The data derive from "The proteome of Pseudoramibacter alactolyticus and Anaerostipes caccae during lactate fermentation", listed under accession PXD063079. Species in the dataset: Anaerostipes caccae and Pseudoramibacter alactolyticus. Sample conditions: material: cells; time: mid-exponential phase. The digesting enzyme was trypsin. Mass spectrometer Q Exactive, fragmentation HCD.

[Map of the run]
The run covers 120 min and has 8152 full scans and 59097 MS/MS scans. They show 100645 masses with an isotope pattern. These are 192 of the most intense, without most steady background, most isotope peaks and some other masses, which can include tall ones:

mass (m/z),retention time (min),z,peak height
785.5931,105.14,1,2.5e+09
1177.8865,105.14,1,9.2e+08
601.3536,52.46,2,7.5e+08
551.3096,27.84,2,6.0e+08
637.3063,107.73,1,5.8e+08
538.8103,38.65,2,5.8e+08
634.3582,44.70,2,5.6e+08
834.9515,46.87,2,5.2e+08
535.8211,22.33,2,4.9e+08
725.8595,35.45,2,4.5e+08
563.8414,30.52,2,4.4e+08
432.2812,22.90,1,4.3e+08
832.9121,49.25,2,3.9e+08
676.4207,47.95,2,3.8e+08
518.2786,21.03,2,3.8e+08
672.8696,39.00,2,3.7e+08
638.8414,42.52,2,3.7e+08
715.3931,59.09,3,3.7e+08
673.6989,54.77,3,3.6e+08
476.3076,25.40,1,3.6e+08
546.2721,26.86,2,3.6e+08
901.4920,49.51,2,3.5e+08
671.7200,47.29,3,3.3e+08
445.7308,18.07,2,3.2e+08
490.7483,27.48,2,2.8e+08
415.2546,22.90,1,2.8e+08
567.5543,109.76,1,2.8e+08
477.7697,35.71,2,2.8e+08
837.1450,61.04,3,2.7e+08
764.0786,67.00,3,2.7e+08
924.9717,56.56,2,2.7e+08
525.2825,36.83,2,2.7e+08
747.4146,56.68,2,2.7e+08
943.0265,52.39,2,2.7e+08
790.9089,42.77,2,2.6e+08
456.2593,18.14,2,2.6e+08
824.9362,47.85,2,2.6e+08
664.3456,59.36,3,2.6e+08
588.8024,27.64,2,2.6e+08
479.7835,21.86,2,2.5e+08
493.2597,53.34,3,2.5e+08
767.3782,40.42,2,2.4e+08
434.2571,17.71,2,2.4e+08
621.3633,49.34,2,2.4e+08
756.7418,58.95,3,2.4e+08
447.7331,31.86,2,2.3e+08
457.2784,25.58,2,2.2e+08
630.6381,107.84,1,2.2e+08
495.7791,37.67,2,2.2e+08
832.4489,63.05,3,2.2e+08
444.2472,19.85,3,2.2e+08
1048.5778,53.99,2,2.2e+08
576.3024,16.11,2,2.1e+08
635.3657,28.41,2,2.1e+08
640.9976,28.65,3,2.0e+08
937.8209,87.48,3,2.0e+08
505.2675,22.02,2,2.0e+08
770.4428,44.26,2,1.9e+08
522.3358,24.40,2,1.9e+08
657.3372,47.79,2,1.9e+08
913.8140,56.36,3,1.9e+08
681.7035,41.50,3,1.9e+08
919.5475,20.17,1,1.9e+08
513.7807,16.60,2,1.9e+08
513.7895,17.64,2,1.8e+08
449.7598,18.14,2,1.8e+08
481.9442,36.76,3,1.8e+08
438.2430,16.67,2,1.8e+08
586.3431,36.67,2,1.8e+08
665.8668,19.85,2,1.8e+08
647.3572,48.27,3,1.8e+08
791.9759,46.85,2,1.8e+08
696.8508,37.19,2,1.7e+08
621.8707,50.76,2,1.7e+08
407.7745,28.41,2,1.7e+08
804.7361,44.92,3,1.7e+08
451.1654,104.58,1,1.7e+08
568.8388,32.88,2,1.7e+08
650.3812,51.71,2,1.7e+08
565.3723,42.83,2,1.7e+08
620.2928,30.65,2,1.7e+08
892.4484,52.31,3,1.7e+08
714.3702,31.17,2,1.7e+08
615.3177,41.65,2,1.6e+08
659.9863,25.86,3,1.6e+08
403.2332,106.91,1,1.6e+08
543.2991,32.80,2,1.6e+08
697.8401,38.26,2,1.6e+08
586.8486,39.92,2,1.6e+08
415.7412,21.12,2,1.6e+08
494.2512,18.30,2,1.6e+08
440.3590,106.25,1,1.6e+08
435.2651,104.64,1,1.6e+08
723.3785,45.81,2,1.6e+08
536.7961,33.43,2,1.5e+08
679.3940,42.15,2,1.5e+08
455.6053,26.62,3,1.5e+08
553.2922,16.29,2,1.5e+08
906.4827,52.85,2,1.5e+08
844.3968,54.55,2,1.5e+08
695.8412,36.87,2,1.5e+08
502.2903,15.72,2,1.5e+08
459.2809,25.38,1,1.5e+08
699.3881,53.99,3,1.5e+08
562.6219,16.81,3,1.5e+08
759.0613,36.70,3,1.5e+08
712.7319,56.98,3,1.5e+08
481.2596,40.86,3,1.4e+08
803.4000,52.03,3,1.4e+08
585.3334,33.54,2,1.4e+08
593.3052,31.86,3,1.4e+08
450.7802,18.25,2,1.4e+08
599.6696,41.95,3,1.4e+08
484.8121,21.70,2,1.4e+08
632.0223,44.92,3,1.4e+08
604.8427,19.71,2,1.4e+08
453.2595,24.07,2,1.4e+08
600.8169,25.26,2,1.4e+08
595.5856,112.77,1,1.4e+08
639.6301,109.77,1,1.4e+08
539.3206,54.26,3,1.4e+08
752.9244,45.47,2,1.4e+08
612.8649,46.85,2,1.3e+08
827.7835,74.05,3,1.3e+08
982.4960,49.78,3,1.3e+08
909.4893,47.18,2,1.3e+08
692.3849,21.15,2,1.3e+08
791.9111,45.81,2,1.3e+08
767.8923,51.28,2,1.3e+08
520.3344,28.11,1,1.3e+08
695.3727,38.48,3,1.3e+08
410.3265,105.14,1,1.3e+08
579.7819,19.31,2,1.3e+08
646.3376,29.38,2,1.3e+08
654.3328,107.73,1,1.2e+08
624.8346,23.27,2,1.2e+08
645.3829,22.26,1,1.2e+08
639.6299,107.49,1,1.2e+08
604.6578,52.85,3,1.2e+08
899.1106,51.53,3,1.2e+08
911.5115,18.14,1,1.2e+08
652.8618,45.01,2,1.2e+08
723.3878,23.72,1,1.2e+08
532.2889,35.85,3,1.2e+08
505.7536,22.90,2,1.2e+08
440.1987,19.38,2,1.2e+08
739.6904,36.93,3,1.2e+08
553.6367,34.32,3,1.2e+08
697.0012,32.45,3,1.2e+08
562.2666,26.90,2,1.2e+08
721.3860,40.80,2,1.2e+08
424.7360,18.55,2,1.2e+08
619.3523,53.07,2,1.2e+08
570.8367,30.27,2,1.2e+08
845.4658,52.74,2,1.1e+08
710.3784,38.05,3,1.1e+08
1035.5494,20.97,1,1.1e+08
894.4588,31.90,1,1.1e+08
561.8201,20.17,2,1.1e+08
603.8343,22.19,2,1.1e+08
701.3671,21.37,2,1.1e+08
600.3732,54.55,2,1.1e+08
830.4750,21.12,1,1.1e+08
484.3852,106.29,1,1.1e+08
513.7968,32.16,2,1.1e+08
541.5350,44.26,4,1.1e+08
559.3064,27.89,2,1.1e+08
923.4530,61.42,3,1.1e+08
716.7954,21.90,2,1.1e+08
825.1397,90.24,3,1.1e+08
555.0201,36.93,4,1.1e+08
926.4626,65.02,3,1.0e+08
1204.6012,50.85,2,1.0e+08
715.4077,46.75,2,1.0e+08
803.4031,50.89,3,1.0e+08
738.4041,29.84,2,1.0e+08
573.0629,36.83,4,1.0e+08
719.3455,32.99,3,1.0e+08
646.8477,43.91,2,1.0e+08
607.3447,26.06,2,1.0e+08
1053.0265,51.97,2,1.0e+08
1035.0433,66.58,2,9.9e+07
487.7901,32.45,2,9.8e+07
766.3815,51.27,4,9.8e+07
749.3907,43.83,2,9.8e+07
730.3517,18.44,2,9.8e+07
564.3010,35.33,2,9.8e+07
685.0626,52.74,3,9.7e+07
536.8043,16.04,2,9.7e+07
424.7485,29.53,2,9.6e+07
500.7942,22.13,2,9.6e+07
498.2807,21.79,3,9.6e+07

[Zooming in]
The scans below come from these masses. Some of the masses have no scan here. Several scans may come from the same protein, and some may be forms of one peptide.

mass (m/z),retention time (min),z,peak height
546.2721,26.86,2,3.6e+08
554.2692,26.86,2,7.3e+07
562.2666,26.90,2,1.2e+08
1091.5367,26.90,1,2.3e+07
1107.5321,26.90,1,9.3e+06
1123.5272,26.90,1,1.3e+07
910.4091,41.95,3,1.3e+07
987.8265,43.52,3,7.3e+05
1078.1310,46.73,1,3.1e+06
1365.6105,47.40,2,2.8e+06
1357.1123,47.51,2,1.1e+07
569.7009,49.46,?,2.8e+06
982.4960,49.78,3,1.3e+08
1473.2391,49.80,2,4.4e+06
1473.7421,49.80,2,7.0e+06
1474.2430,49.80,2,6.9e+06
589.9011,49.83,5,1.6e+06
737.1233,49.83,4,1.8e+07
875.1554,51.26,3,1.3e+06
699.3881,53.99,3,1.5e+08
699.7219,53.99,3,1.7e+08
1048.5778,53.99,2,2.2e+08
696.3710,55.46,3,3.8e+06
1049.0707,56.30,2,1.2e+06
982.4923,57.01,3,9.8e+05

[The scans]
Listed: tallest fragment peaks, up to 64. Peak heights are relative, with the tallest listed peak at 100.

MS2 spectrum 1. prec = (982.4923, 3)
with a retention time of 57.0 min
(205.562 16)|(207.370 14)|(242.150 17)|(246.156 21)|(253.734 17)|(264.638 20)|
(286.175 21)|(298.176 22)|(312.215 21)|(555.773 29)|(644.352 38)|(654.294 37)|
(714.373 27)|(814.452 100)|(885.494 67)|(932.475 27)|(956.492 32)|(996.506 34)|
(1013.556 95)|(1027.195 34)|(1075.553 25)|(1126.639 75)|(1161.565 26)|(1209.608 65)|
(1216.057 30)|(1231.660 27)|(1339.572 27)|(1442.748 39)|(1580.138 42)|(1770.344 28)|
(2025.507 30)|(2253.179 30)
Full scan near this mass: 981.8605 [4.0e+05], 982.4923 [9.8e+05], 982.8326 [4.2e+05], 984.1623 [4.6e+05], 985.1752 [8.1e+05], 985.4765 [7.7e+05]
Annotated peaks:
y8+: 814.45
y10+: 1013.56
y11+: 1126.64
y9+: 885.49
b11+: 1209.61
y14+: 1442.75
y6+: 644.35
y10-NH3+: 996.51
b10++: 555.77
y2+: 246.16
internal IQ: 242.15
Best hit: ANVKPEQVDEVYMGC[Carbamidomethyl]VIQAGLGQNVAR (prob. 90%)
From: Acetyl-CoA acetyltransferase (ANACAC_00256, B0M9N4, Anaerostipes caccae)

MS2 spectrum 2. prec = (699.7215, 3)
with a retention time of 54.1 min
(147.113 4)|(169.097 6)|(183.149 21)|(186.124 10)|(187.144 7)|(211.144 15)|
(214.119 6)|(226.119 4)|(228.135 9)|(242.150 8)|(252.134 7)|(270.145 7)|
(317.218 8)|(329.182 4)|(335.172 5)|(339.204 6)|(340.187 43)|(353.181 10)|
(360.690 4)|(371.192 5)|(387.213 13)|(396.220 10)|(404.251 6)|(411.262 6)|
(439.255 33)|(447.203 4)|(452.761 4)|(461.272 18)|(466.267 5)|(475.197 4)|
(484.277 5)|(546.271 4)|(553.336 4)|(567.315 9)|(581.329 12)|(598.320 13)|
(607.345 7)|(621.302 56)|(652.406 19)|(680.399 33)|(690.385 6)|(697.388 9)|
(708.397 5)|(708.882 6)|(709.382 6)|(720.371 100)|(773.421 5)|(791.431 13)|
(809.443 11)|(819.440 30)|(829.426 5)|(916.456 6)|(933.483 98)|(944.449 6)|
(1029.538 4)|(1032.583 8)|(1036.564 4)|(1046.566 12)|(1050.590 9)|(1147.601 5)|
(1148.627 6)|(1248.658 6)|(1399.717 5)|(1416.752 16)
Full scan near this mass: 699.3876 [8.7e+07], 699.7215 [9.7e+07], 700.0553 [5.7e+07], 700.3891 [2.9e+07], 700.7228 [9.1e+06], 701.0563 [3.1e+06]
Annotated peaks:
y7+: 720.37
y9+: 933.48
y6+: 621.30
internal PIE: 340.19
b7+: 680.40
internal PIEV: 439.26
y8+: 819.44
internal LP-CO: 183.15
a7+: 652.41
y5+: 461.27
y14+: 1416.75
internal LP: 211.14
internal PATTIN: 598.32
b6+: 581.33
y10+: 1046.57
internal NV-CO: 186.12
b11+: 1050.59
internal IN: 228.14
b3+: 242.15
y3+: 317.22
internal PAT-H2O: 252.13
internal PAT: 270.15
internal PIEVPA: 607.35
y9-NH3+: 916.46
internal NV: 214.12
y4+: 404.25
internal PA: 169.10
y12+: 1248.66
b4+: 339.20
y14++ isotope: 709.38
y14++: 708.88
internal PATTI: 484.28
y14-NH3+: 1399.72
internal PATT: 371.19
y7++: 360.69
y1+: 147.11
y10-NH3+: 1029.54
internal TIN: 329.18
a6+: 553.34
Best hit: AGLPIEVPATTINVVC[Carbamidomethyl]GSGLK as its M+1 isotope (prob. 99%)
From: Acetyl-CoA acetyltransferase (ANACAC_00256, B0M9N4, Anaerostipes caccae)

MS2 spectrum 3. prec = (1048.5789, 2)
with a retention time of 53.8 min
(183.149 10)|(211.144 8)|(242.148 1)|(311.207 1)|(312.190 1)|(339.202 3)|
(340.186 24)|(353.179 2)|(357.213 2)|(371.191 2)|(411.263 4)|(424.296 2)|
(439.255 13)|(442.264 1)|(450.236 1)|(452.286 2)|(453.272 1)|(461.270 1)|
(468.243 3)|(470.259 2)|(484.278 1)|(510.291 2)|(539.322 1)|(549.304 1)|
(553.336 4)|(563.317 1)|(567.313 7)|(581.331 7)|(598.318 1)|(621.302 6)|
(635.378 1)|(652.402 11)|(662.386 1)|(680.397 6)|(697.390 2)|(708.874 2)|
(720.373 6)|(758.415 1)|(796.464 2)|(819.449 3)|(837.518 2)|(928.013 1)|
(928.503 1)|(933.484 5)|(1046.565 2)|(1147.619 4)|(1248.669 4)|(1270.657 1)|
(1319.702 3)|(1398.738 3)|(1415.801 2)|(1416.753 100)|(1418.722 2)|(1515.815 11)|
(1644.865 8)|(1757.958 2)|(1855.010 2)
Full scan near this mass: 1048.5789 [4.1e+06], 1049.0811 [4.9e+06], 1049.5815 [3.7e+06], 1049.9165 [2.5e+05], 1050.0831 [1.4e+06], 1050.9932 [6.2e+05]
Annotated peaks:
y14+: 1416.75
internal PIE: 340.19
internal PIEV: 439.26
y15+: 1515.82
a7+: 652.40
internal LP-CO: 183.15
y16+: 1644.87
internal LP: 211.14
b6+: 581.33
y6+: 621.30
y7+: 720.37
b7+: 680.40
y9+: 933.48
a6+: 553.34
y12+: 1248.67
y11+: 1147.62
y14-H2O+: 1398.74
y13+: 1319.70
b4+: 339.20
y8+: 819.45
y10+: 1046.57
y17+: 1757.96
y14++: 708.87
a5+: 424.30
b5+: 452.29
y18+: 1855.01
internal PATT: 371.19
b3+: 242.15
internal LPIE: 453.27
y5+: 461.27
a4+: 311.21
internal PATTIN: 598.32
b6-H2O+: 563.32
y15++: 758.42
b7-H2O+: 662.39
y18++: 928.01
internal PATTI: 484.28
Best hit: AGLPIEVPATTINVVC[Carbamidomethyl]GSGLK (prob. 99%)
From: Acetyl-CoA acetyltransferase (ANACAC_00256, B0M9N4, Anaerostipes caccae)

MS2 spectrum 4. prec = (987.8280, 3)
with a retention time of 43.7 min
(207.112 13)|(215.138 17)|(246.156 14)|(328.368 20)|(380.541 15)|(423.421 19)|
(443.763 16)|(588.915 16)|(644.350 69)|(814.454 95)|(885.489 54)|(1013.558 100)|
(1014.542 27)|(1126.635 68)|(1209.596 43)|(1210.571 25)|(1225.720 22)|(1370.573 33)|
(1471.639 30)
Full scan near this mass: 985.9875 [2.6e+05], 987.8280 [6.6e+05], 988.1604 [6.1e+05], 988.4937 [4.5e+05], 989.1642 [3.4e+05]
Compared with scan 1, this peptide measures about 16.01 Da heavier. Shared peaks include scan 1's b11+, y2+, y6+, y8+, y9+, y10+ and y11+.
Annotated peaks:
y10+: 1013.56
y8+: 814.45
y6+: 644.35
y11+: 1126.64
y9+: 885.49
b11+: 1209.60
y12+: 1225.72
y2+: 246.16
Best hit: ANVKPEQVDEVYM[Oxidation]GC[Carbamidomethyl]VIQAGLGQNVAR (prob. 90%)
From: Acetyl-CoA acetyltransferase (ANACAC_00256, B0M9N4, Anaerostipes caccae)

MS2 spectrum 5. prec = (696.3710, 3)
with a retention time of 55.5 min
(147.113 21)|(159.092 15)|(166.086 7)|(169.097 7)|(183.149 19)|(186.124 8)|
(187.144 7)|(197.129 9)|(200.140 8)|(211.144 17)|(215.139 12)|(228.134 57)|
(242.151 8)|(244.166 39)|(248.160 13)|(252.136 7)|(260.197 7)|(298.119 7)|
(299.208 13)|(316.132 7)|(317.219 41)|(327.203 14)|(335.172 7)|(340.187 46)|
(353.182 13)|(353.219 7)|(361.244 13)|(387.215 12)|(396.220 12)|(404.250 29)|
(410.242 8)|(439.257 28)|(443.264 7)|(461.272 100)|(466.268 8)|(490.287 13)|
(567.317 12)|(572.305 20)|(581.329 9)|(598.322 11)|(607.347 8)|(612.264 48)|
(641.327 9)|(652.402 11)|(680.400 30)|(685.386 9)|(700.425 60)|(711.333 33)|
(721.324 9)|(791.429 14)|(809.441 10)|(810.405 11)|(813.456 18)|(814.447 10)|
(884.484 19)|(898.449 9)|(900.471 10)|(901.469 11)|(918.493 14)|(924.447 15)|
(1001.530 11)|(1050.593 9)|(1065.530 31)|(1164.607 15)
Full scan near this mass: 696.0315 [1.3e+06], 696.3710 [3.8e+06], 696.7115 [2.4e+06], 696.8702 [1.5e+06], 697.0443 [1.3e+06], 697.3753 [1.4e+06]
Compared with scan 3, this peptide measures about 9.05 Da lighter. Recurring here: scan 3's b3+, b6+, b7+ and y5+. Shifted by that mass: that scan's y6+ to 612.26, y7+ to 711.33, y8+ to 810.41, y9+ to 924.45.
Annotated peaks:
y5+: 461.27
y6+: 612.26
internal PIE: 340.19
y3+: 317.22
y7+: 711.33
b7+: 680.40
y4+: 404.25
internal PIEV: 439.26
y1+: 147.11
y9+: 924.45
internal INV: 327.20
y3-H2O+: 299.21
a7+: 652.40
internal PATTIN: 598.32
y8+: 810.41
b6+: 581.33
b11+: 1050.59
b3+: 242.15
internal PIEVPA: 607.35
y2+: 260.20
y5-H2O+: 443.26
Best hit: AGLPIEVPATTINVVC[Trioxidation]GSGLK (prob. 90%)
From: Acetyl-CoA acetyltransferase (ANACAC_00256, B0M9N4, Anaerostipes caccae)

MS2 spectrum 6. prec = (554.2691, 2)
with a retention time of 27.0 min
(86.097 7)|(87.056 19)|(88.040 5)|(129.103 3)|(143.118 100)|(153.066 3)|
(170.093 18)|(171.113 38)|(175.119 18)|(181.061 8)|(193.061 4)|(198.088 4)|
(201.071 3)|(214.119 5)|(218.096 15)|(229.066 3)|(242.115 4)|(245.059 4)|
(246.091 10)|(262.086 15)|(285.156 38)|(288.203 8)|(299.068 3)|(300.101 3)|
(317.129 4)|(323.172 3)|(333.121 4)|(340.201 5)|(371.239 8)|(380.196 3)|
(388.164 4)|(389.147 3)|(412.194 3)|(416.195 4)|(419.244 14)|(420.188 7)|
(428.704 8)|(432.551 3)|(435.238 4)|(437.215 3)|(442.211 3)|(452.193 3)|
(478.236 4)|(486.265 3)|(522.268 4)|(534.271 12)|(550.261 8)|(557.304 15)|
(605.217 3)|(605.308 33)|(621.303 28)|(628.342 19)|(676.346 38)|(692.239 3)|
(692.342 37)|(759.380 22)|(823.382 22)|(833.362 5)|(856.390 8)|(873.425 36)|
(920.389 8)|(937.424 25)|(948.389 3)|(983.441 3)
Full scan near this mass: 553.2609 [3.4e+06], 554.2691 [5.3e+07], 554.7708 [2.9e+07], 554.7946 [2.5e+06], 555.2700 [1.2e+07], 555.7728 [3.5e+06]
Annotated peaks:
a2+: 143.12
b2+: 171.11
b3+: 285.16
y6+: 692.34
y8-CH4SO+: 873.43
y5+: 621.30
y8+: 937.42
y7-CH4SO+: 759.38
y7+: 823.38
y6-CH4SO+: 628.34
N immonium: 87.06
y1+: 175.12
internal NM-CO: 218.10
y5-CH4SO+: 557.30
internal NM: 246.09
y4+: 550.26
y2+: 288.20
y3-CH4SO+: 371.24
y8-NH3+: 920.39
L/I immonium: 86.10
internal VN: 214.12
D immonium: 88.04
internal NMA: 317.13
y3+: 435.24
internal NMAA: 388.16
parent-CH4SO++: 522.27
b4+: 416.20
y7++: 412.19
y4-CH4SO+: 486.27
internal MAAD: 389.15
y7-CH4SO++: 380.20
Best hit: AVNMAADM[Oxidation]IR (prob. 85%); or AVNM[Oxidation]AADMIR (prob. 15%)
From: Acetyl-CoA acetyltransferase (ANACAC_00256, B0M9N4, Anaerostipes caccae)

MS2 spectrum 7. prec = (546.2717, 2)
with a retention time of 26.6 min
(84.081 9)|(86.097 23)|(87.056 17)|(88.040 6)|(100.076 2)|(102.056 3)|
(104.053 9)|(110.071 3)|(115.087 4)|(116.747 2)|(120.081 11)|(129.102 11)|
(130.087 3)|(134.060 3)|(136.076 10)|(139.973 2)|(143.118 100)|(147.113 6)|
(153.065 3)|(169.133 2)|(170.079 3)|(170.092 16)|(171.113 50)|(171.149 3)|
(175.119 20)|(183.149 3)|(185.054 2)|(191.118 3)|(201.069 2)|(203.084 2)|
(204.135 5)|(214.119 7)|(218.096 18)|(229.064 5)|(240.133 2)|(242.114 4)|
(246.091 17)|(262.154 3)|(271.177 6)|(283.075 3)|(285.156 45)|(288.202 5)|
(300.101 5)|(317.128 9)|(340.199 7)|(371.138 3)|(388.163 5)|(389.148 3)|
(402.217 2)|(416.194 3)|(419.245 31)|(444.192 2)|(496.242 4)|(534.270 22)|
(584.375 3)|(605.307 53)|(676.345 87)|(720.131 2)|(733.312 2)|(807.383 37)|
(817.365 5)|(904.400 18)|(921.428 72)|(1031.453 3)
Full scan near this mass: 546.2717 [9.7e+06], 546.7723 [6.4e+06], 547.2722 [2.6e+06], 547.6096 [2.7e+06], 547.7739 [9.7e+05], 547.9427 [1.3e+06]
Relative to scan 6, this peptide measures about 15.99 Da lighter. Shared peaks include scan 6's b2+, b3+, b4+, y1+ and y2+. Shifted by that mass: that scan's y3+ to 419.25, y4+ to 534.27, y5+ to 605.31, y6+ to 676.35, y7+ to 807.38.
Annotated peaks:
a2+: 143.12
y6+: 676.35
y8+: 921.43
y5+: 605.31
b2+: 171.11
b3+: 285.16
y7+: 807.38
y3+: 419.25
L/I immonium: 86.10
y4+: 534.27
y1+: 175.12
internal NM-CO: 218.10
y8-NH3+: 904.40
N immonium: 87.06
internal NM: 246.09
internal NMA: 317.13
M immonium: 104.05
internal VN: 214.12
D immonium: 88.04
y2-NH3+: 271.18
y2+: 288.20
internal NMAA: 388.16
b4+: 416.19
internal MAAD: 389.15
y3-NH3+: 402.22
internal MA: 203.08
Best hit: AVNMAADMIR (prob. 99%)
From: Acetyl-CoA acetyltransferase (ANACAC_00256, B0M9N4, Anaerostipes caccae)

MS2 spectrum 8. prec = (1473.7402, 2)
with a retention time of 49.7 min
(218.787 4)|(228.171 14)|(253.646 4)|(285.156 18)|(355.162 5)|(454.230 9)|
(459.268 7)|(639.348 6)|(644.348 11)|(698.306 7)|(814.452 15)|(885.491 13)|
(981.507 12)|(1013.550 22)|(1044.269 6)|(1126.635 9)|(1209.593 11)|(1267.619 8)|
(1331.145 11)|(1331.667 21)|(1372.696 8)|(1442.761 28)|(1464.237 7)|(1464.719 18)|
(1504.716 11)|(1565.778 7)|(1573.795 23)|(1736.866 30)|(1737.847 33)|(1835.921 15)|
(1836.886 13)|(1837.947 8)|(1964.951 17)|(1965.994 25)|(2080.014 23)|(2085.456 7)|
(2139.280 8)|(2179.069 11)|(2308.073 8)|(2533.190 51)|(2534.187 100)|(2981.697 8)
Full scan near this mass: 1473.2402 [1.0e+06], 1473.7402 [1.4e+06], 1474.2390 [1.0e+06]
Annotated peaks:
y23+ isotope: 2534.19
y23+: 2533.19
y16+: 1736.87
y14+: 1442.76
y15+: 1573.80
y19+: 2080.01
y10+: 1013.55
b3+: 285.16
parent-NH3++: 1464.72
y18+: 1964.95
y17+: 1835.92
y8+: 814.45
internal VK: 228.17
y9+: 885.49
b9+: 981.51
b11+: 1209.59
y24++: 1331.15
y20+: 2179.07
y6+: 644.35
internal PEQV: 454.23
y11+: 1126.64
b12+: 1372.70
parent-H2O++: 1464.24
y4+: 459.27
b6+: 639.35
internal PEQ: 355.16
Best hit: ANVKPEQVDEVYMGC[Carbamidomethyl]VIQAGLGQNVAR as its M+1 isotope (prob. 99%)
From: Acetyl-CoA acetyltransferase (ANACAC_00256, B0M9N4, Anaerostipes caccae)

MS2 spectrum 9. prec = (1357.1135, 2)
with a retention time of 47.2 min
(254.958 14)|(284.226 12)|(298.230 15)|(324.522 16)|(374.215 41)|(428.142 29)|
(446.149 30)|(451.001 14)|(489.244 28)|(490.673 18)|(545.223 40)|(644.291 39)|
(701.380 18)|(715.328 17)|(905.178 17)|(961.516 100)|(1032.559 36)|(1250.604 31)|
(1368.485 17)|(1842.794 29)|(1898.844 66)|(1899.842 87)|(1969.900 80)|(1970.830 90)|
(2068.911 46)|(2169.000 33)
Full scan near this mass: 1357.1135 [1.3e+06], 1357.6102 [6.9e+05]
Annotated peaks:
y8+: 961.52
y17+ isotope: 1899.84
y17+: 1898.84
y19+: 2068.91
y3+: 374.22
b6+: 545.22
b7+: 644.29
y9+: 1032.56
y11+: 1250.60
b5+: 446.15
b5-H2O+: 428.14
y4+: 489.24
Best hit: SGDADVVVAGGC[Carbamidomethyl]ENMSMAPYVLDQAR as its M+1 isotope (prob. 65%); or SGDADVVVAGGC[Carbamidomethyl]EN[Deamidated]MSMAPYVLDQAR (prob. 20%)
From: Acetyl-CoA acetyltransferase (ANACAC_00256, B0M9N4, Anaerostipes caccae)

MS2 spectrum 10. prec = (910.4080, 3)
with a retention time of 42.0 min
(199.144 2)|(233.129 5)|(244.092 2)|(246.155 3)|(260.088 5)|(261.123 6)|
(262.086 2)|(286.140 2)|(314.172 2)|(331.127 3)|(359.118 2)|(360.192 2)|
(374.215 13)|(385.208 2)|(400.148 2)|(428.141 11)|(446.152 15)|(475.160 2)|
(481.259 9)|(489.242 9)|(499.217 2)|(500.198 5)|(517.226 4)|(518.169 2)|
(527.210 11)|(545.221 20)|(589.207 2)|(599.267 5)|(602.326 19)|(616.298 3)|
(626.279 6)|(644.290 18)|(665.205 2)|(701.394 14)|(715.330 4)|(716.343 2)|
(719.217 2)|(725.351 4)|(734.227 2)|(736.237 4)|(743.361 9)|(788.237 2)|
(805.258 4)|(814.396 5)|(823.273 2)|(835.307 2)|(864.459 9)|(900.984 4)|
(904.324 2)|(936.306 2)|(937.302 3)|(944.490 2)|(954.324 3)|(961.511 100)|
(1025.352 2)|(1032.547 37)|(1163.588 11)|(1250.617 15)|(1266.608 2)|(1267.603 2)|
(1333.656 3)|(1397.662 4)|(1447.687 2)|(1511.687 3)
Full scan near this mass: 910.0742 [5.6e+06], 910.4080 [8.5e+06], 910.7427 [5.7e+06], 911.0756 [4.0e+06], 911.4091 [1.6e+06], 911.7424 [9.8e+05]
Annotated peaks:
y8+: 961.51
y9+: 1032.55
b6+: 545.22
y5+: 602.33
b7+: 644.29
y11+: 1250.62
b5+: 446.15
y6+: 701.39
y3+: 374.22
b6-H2O+: 527.21
y10+: 1163.59
b5-H2O+: 428.14
y4+: 489.24
y7+: 864.46
b8+: 743.36
y8++: 481.26
b7-H2O+: 626.28
internal PY: 261.12
internal PY-CO: 233.13
b3+: 260.09
b9+: 814.40
a6+: 517.23
y12+: 1397.66
b8-H2O+: 725.35
b4+: 331.13
a7+: 616.30
y2+: 246.16
y13+: 1511.69
y12-CH4SO+: 1333.66
internal ADV: 286.14
internal GDAD: 359.12
internal PYV: 360.19
internal DVV: 314.17
internal ADVV: 385.21
internal VV: 199.14
y8-NH3+: 944.49
internal EN: 244.09
internal NM[Oxidation]: 262.09
Best hit: SGDADVVVAGGC[Carbamidomethyl]ENM[Oxidation]SMAPYVLDQAR as its M+1 isotope (prob. 98%)
From: Acetyl-CoA acetyltransferase (ANACAC_00256, B0M9N4, Anaerostipes caccae)

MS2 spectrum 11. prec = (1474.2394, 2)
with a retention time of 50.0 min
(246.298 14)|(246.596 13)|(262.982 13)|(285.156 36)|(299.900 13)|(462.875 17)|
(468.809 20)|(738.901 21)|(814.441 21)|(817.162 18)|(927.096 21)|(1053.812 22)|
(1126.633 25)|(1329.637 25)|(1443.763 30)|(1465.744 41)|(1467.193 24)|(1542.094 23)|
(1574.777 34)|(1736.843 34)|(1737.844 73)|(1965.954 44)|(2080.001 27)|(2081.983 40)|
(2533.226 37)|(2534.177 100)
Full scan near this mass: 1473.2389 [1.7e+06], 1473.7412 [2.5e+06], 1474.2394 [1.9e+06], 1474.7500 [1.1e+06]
Annotated peaks:
y16+ isotope: 1737.84
y23+: 2533.23
b3+: 285.16
y16+: 1736.84
y19+: 2080.00
y11+: 1126.63
Best hit: ANVKPEQVDEVYMGC[Carbamidomethyl]VIQAGLGQNVAR as its M+2 isotope (prob. 60%); or none of these (prob. 40%)
From: Acetyl-CoA acetyltransferase (ANACAC_00256, B0M9N4, Anaerostipes caccae), if the peptide is right

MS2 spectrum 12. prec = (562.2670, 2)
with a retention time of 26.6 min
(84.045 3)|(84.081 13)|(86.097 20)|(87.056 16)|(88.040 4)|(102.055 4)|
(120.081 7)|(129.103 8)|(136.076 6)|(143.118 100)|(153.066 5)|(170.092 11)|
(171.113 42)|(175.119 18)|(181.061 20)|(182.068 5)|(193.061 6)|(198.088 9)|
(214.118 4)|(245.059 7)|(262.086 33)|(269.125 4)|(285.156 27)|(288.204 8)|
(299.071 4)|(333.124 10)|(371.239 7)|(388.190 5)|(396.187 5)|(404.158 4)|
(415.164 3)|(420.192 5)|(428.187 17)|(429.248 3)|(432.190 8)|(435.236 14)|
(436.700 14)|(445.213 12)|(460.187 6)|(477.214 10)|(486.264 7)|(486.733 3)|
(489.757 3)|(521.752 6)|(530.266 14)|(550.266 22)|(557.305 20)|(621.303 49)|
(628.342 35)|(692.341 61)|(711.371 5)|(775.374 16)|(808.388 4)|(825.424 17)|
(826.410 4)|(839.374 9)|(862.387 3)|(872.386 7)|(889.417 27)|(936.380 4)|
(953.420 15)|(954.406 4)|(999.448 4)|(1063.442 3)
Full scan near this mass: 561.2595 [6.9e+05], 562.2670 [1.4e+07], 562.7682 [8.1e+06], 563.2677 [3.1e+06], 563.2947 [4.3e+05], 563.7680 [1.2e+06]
Relative to scan 6, this peptide measures about 16.00 Da heavier. Shared peaks include that scan's b2+, b3+, y1+, y2+, y3+, y4+, y5+ and y6+. Shifted by that mass, divided by the ion's charge: scan 6's b4+ to 432.19, y7+ to 839.37, y7++ to 420.19, y8+ to 953.42.
Annotated peaks:
a2+: 143.12
y6+: 692.34
y5+: 621.30
b2+: 171.11
y6-CH4SO+: 628.34
internal NM[Oxidation]: 262.09
y8-CH4SO+: 889.42
b3+: 285.16
y4+: 550.27
L/I immonium: 86.10
y5-CH4SO+: 557.31
y1+: 175.12
y7-CH4SO+: 775.37
N immonium: 87.06
y8+: 953.42
y3+: 435.24
parent-CH4SO++: 530.27
y8-CH4SO++: 445.21
y8++: 477.21
internal NM[Oxidation]A: 333.12
y7+: 839.37
y2+: 288.20
b4+: 432.19
y3-CH4SO+: 371.24
y4-CH4SO+: 486.26
y7-CH4SO++: 388.19
y7++: 420.19
internal NM[Oxidation]AA: 404.16
D immonium: 88.04
internal VN: 214.12
b4-NH3+: 415.16
Best hit: AVNM[Oxidation]AADM[Oxidation]IR (prob. 99%)
From: Acetyl-CoA acetyltransferase (ANACAC_00256, B0M9N4, Anaerostipes caccae)

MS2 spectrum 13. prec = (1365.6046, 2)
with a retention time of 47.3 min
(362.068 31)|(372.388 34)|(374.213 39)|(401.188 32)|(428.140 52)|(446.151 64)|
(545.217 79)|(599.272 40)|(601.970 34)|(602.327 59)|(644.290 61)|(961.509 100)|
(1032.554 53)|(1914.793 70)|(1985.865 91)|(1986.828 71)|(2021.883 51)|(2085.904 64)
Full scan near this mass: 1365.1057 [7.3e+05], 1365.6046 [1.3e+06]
Annotated peaks:
y8+: 961.51
b6+: 545.22
y18+: 1986.83
b5+: 446.15
y19+: 2085.90
b7+: 644.29
y5+: 602.33
y9+: 1032.55
b5-H2O+: 428.14
y3+: 374.21
Best hit: SGDADVVVAGGC[Carbamidomethyl]EN[Deamidated]M[Oxidation]SMAPYVLDQAR as its M+1 isotope (prob. 70%); or SGDADVVVAGGC[Carbamidomethyl]ENM[Oxidation]SMAPYVLDQAR as its M+2 isotope (prob. 15%); or SGDADVVVAGGC[Carbamidomethyl]ENMSM[Oxidation]APYVLDQAR as its M+2 isotope (prob. 5%)
From: Acetyl-CoA acetyltransferase (ANACAC_00256, B0M9N4, Anaerostipes caccae)

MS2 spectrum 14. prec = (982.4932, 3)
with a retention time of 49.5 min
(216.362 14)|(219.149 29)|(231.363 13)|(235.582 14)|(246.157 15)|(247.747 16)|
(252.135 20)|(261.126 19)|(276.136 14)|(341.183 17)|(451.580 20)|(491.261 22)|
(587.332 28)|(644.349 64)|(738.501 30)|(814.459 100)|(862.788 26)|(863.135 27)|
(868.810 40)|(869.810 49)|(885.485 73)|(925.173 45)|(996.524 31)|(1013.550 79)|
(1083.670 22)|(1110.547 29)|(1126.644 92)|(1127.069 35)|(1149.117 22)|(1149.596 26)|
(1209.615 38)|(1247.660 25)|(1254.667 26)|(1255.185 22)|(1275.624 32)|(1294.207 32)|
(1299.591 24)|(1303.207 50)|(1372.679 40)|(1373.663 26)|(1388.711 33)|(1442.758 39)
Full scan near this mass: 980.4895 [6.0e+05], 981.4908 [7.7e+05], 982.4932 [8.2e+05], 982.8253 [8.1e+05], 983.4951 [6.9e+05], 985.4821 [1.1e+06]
Same precursor as scan 1, but 7 min earlier. Shared peaks include that scan's b11+, y2+, y6+, y8+, y9+, y10+, y11+ and y14+.
Annotated peaks:
y8+: 814.46
y11+: 1126.64
y10+: 1013.55
y9+: 885.49
y6+: 644.35
b12+: 1372.68
y14+: 1442.76
b11+: 1209.62
y10-NH3+: 996.52
b10+: 1110.55
y5+: 587.33
y2+: 246.16
Best hit: ANVKPEQVDEVYMGC[Carbamidomethyl]VIQAGLGQNVAR (prob. 90%)
From: Acetyl-CoA acetyltransferase (ANACAC_00256, B0M9N4, Anaerostipes caccae)

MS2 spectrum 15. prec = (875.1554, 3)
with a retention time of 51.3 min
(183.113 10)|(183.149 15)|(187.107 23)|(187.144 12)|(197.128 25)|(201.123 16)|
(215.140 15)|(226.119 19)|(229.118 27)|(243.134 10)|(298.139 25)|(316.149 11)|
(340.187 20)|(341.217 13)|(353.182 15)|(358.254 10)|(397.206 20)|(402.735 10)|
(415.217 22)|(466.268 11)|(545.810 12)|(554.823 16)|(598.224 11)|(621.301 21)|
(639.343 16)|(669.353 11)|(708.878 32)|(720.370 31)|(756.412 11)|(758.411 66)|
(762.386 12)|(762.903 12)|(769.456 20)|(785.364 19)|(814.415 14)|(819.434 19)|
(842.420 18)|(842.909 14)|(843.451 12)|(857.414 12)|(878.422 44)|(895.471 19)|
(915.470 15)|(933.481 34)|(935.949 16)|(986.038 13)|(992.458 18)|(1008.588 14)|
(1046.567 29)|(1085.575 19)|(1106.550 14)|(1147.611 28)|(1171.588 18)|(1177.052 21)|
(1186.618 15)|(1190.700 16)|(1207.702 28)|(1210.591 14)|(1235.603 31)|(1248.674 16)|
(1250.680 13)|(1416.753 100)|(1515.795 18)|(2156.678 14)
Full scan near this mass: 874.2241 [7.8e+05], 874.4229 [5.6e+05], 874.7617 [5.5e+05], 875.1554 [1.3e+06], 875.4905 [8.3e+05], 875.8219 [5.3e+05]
Compared with scan 3, this peptide measures about 527.30 Da heavier. The peaks in common include scan 3's y7+, y8+, y9+, y10+, y11+, y14+, y14++ and y15++. Moved by the same mass: scan 3's b3+ to 769.46 (b8+ here), b7+ to 1207.70 (b12+ here).
Annotated peaks:
y14+: 1416.75
y15++: 758.41
y9+: 933.48
y14++: 708.88
y7+: 720.37
y10+: 1046.57
b12+: 1207.70
y11+: 1147.61
internal EV: 229.12
internal VP: 197.13
y6+: 621.30
b8+: 769.46
internal PIE: 340.19
internal EVPA: 397.21
y8+: 819.43
b11++: 554.82
b7-NH3+: 639.34
internal SI: 201.12
internal TI: 215.14
y9-H2O+: 915.47
y16-NH3++: 814.42
internal TI-CO: 187.14
b11-H2O++: 545.81
internal IE: 243.13
internal SI-H2O: 183.11
Best hit: QASIKAGLPIEVPATTINVVC[Carbamidomethyl]GSGLK (prob. 90%)
From: Acetyl-CoA acetyltransferase (ANACAC_00256, B0M9N4, Anaerostipes caccae)

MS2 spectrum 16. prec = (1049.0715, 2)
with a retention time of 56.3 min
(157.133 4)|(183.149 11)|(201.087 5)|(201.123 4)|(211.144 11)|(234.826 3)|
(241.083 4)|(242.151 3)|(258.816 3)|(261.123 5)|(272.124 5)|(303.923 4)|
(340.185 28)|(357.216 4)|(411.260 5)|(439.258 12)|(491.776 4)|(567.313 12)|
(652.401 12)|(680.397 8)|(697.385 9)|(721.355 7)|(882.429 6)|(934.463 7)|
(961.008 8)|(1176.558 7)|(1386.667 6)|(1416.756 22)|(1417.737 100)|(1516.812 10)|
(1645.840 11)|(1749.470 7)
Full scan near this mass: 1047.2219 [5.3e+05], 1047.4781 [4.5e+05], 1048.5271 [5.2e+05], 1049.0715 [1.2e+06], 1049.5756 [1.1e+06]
Annotated peaks: nothing assigned
Best hit: no peptide assigned

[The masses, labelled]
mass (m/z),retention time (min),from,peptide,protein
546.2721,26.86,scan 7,AVNMAADMIR,Acetyl-CoA acetyltransferase (B0M9N4)
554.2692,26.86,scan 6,AVNMAADM[Oxidation]IR (site uncertain),Acetyl-CoA acetyltransferase (B0M9N4)
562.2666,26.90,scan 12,AVNM[Oxidation]AADM[Oxidation]IR,Acetyl-CoA acetyltransferase (B0M9N4)
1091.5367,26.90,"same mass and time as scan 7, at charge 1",AVNMAADMIR,Acetyl-CoA acetyltransferase (B0M9N4)
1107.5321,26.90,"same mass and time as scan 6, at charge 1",AVNMAADM[Oxidation]IR (site uncertain),Acetyl-CoA acetyltransferase (B0M9N4)
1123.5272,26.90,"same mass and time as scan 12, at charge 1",AVNM[Oxidation]AADM[Oxidation]IR,Acetyl-CoA acetyltransferase (B0M9N4)
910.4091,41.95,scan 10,SGDADVVVAGGC[Carbamidomethyl]ENM[Oxidation]SMAPYVLDQAR as its M+1 isotope,Acetyl-CoA acetyltransferase (B0M9N4)
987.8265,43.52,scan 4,ANVKPEQVDEVYM[Oxidation]GC[Carbamidomethyl]VIQAGLGQNVAR,Acetyl-CoA acetyltransferase (B0M9N4)
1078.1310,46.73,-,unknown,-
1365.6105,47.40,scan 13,SGDADVVVAGGC[Carbamidomethyl]EN[Deamidated]M[Oxidation]SMAPYVLDQAR as its M+1 isotope (modification uncertain),Acetyl-CoA acetyltransferase (B0M9N4)
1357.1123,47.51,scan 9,SGDADVVVAGGC[Carbamidomethyl]ENMSMAPYVLDQAR as its M+1 isotope (uncertain),Acetyl-CoA acetyltransferase (B0M9N4)
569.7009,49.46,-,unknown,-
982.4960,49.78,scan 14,ANVKPEQVDEVYMGC[Carbamidomethyl]VIQAGLGQNVAR,Acetyl-CoA acetyltransferase (B0M9N4)
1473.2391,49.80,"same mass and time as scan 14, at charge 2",ANVKPEQVDEVYMGC[Carbamidomethyl]VIQAGLGQNVAR,Acetyl-CoA acetyltransferase (B0M9N4)
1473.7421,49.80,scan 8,ANVKPEQVDEVYMGC[Carbamidomethyl]VIQAGLGQNVAR as its M+1 isotope,Acetyl-CoA acetyltransferase (B0M9N4)
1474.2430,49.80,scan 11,ANVKPEQVDEVYMGC[Carbamidomethyl]VIQAGLGQNVAR as its M+2 isotope (uncertain),"Acetyl-CoA acetyltransferase (B0M9N4), if the peptide is right"
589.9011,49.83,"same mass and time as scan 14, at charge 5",ANVKPEQVDEVYMGC[Carbamidomethyl]VIQAGLGQNVAR,Acetyl-CoA acetyltransferase (B0M9N4)
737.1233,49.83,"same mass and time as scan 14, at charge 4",ANVKPEQVDEVYMGC[Carbamidomethyl]VIQAGLGQNVAR,Acetyl-CoA acetyltransferase (B0M9N4)
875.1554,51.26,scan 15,QASIKAGLPIEVPATTINVVC[Carbamidomethyl]GSGLK,Acetyl-CoA acetyltransferase (B0M9N4)
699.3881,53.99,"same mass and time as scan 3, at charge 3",AGLPIEVPATTINVVC[Carbamidomethyl]GSGLK,Acetyl-CoA acetyltransferase (B0M9N4)
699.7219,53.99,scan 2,AGLPIEVPATTINVVC[Carbamidomethyl]GSGLK as its M+1 isotope,Acetyl-CoA acetyltransferase (B0M9N4)
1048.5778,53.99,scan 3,AGLPIEVPATTINVVC[Carbamidomethyl]GSGLK,Acetyl-CoA acetyltransferase (B0M9N4)
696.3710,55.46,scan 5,AGLPIEVPATTINVVC[Trioxidation]GSGLK,Acetyl-CoA acetyltransferase (B0M9N4)
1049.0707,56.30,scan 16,unknown,-
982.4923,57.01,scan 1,ANVKPEQVDEVYMGC[Carbamidomethyl]VIQAGLGQNVAR,Acetyl-CoA acetyltransferase (B0M9N4)

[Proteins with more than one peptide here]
- Scans 1, 2, 3, 4, 5, 6, 7, 8, 9, 10, 12, 13, 14 and 15: 5 peptides of Acetyl-CoA acetyltransferase (ANACAC_00256, B0M9N4, Anaerostipes caccae). These scans cover residues 42-130 of its 393 residues. Scan 11 may belong here too.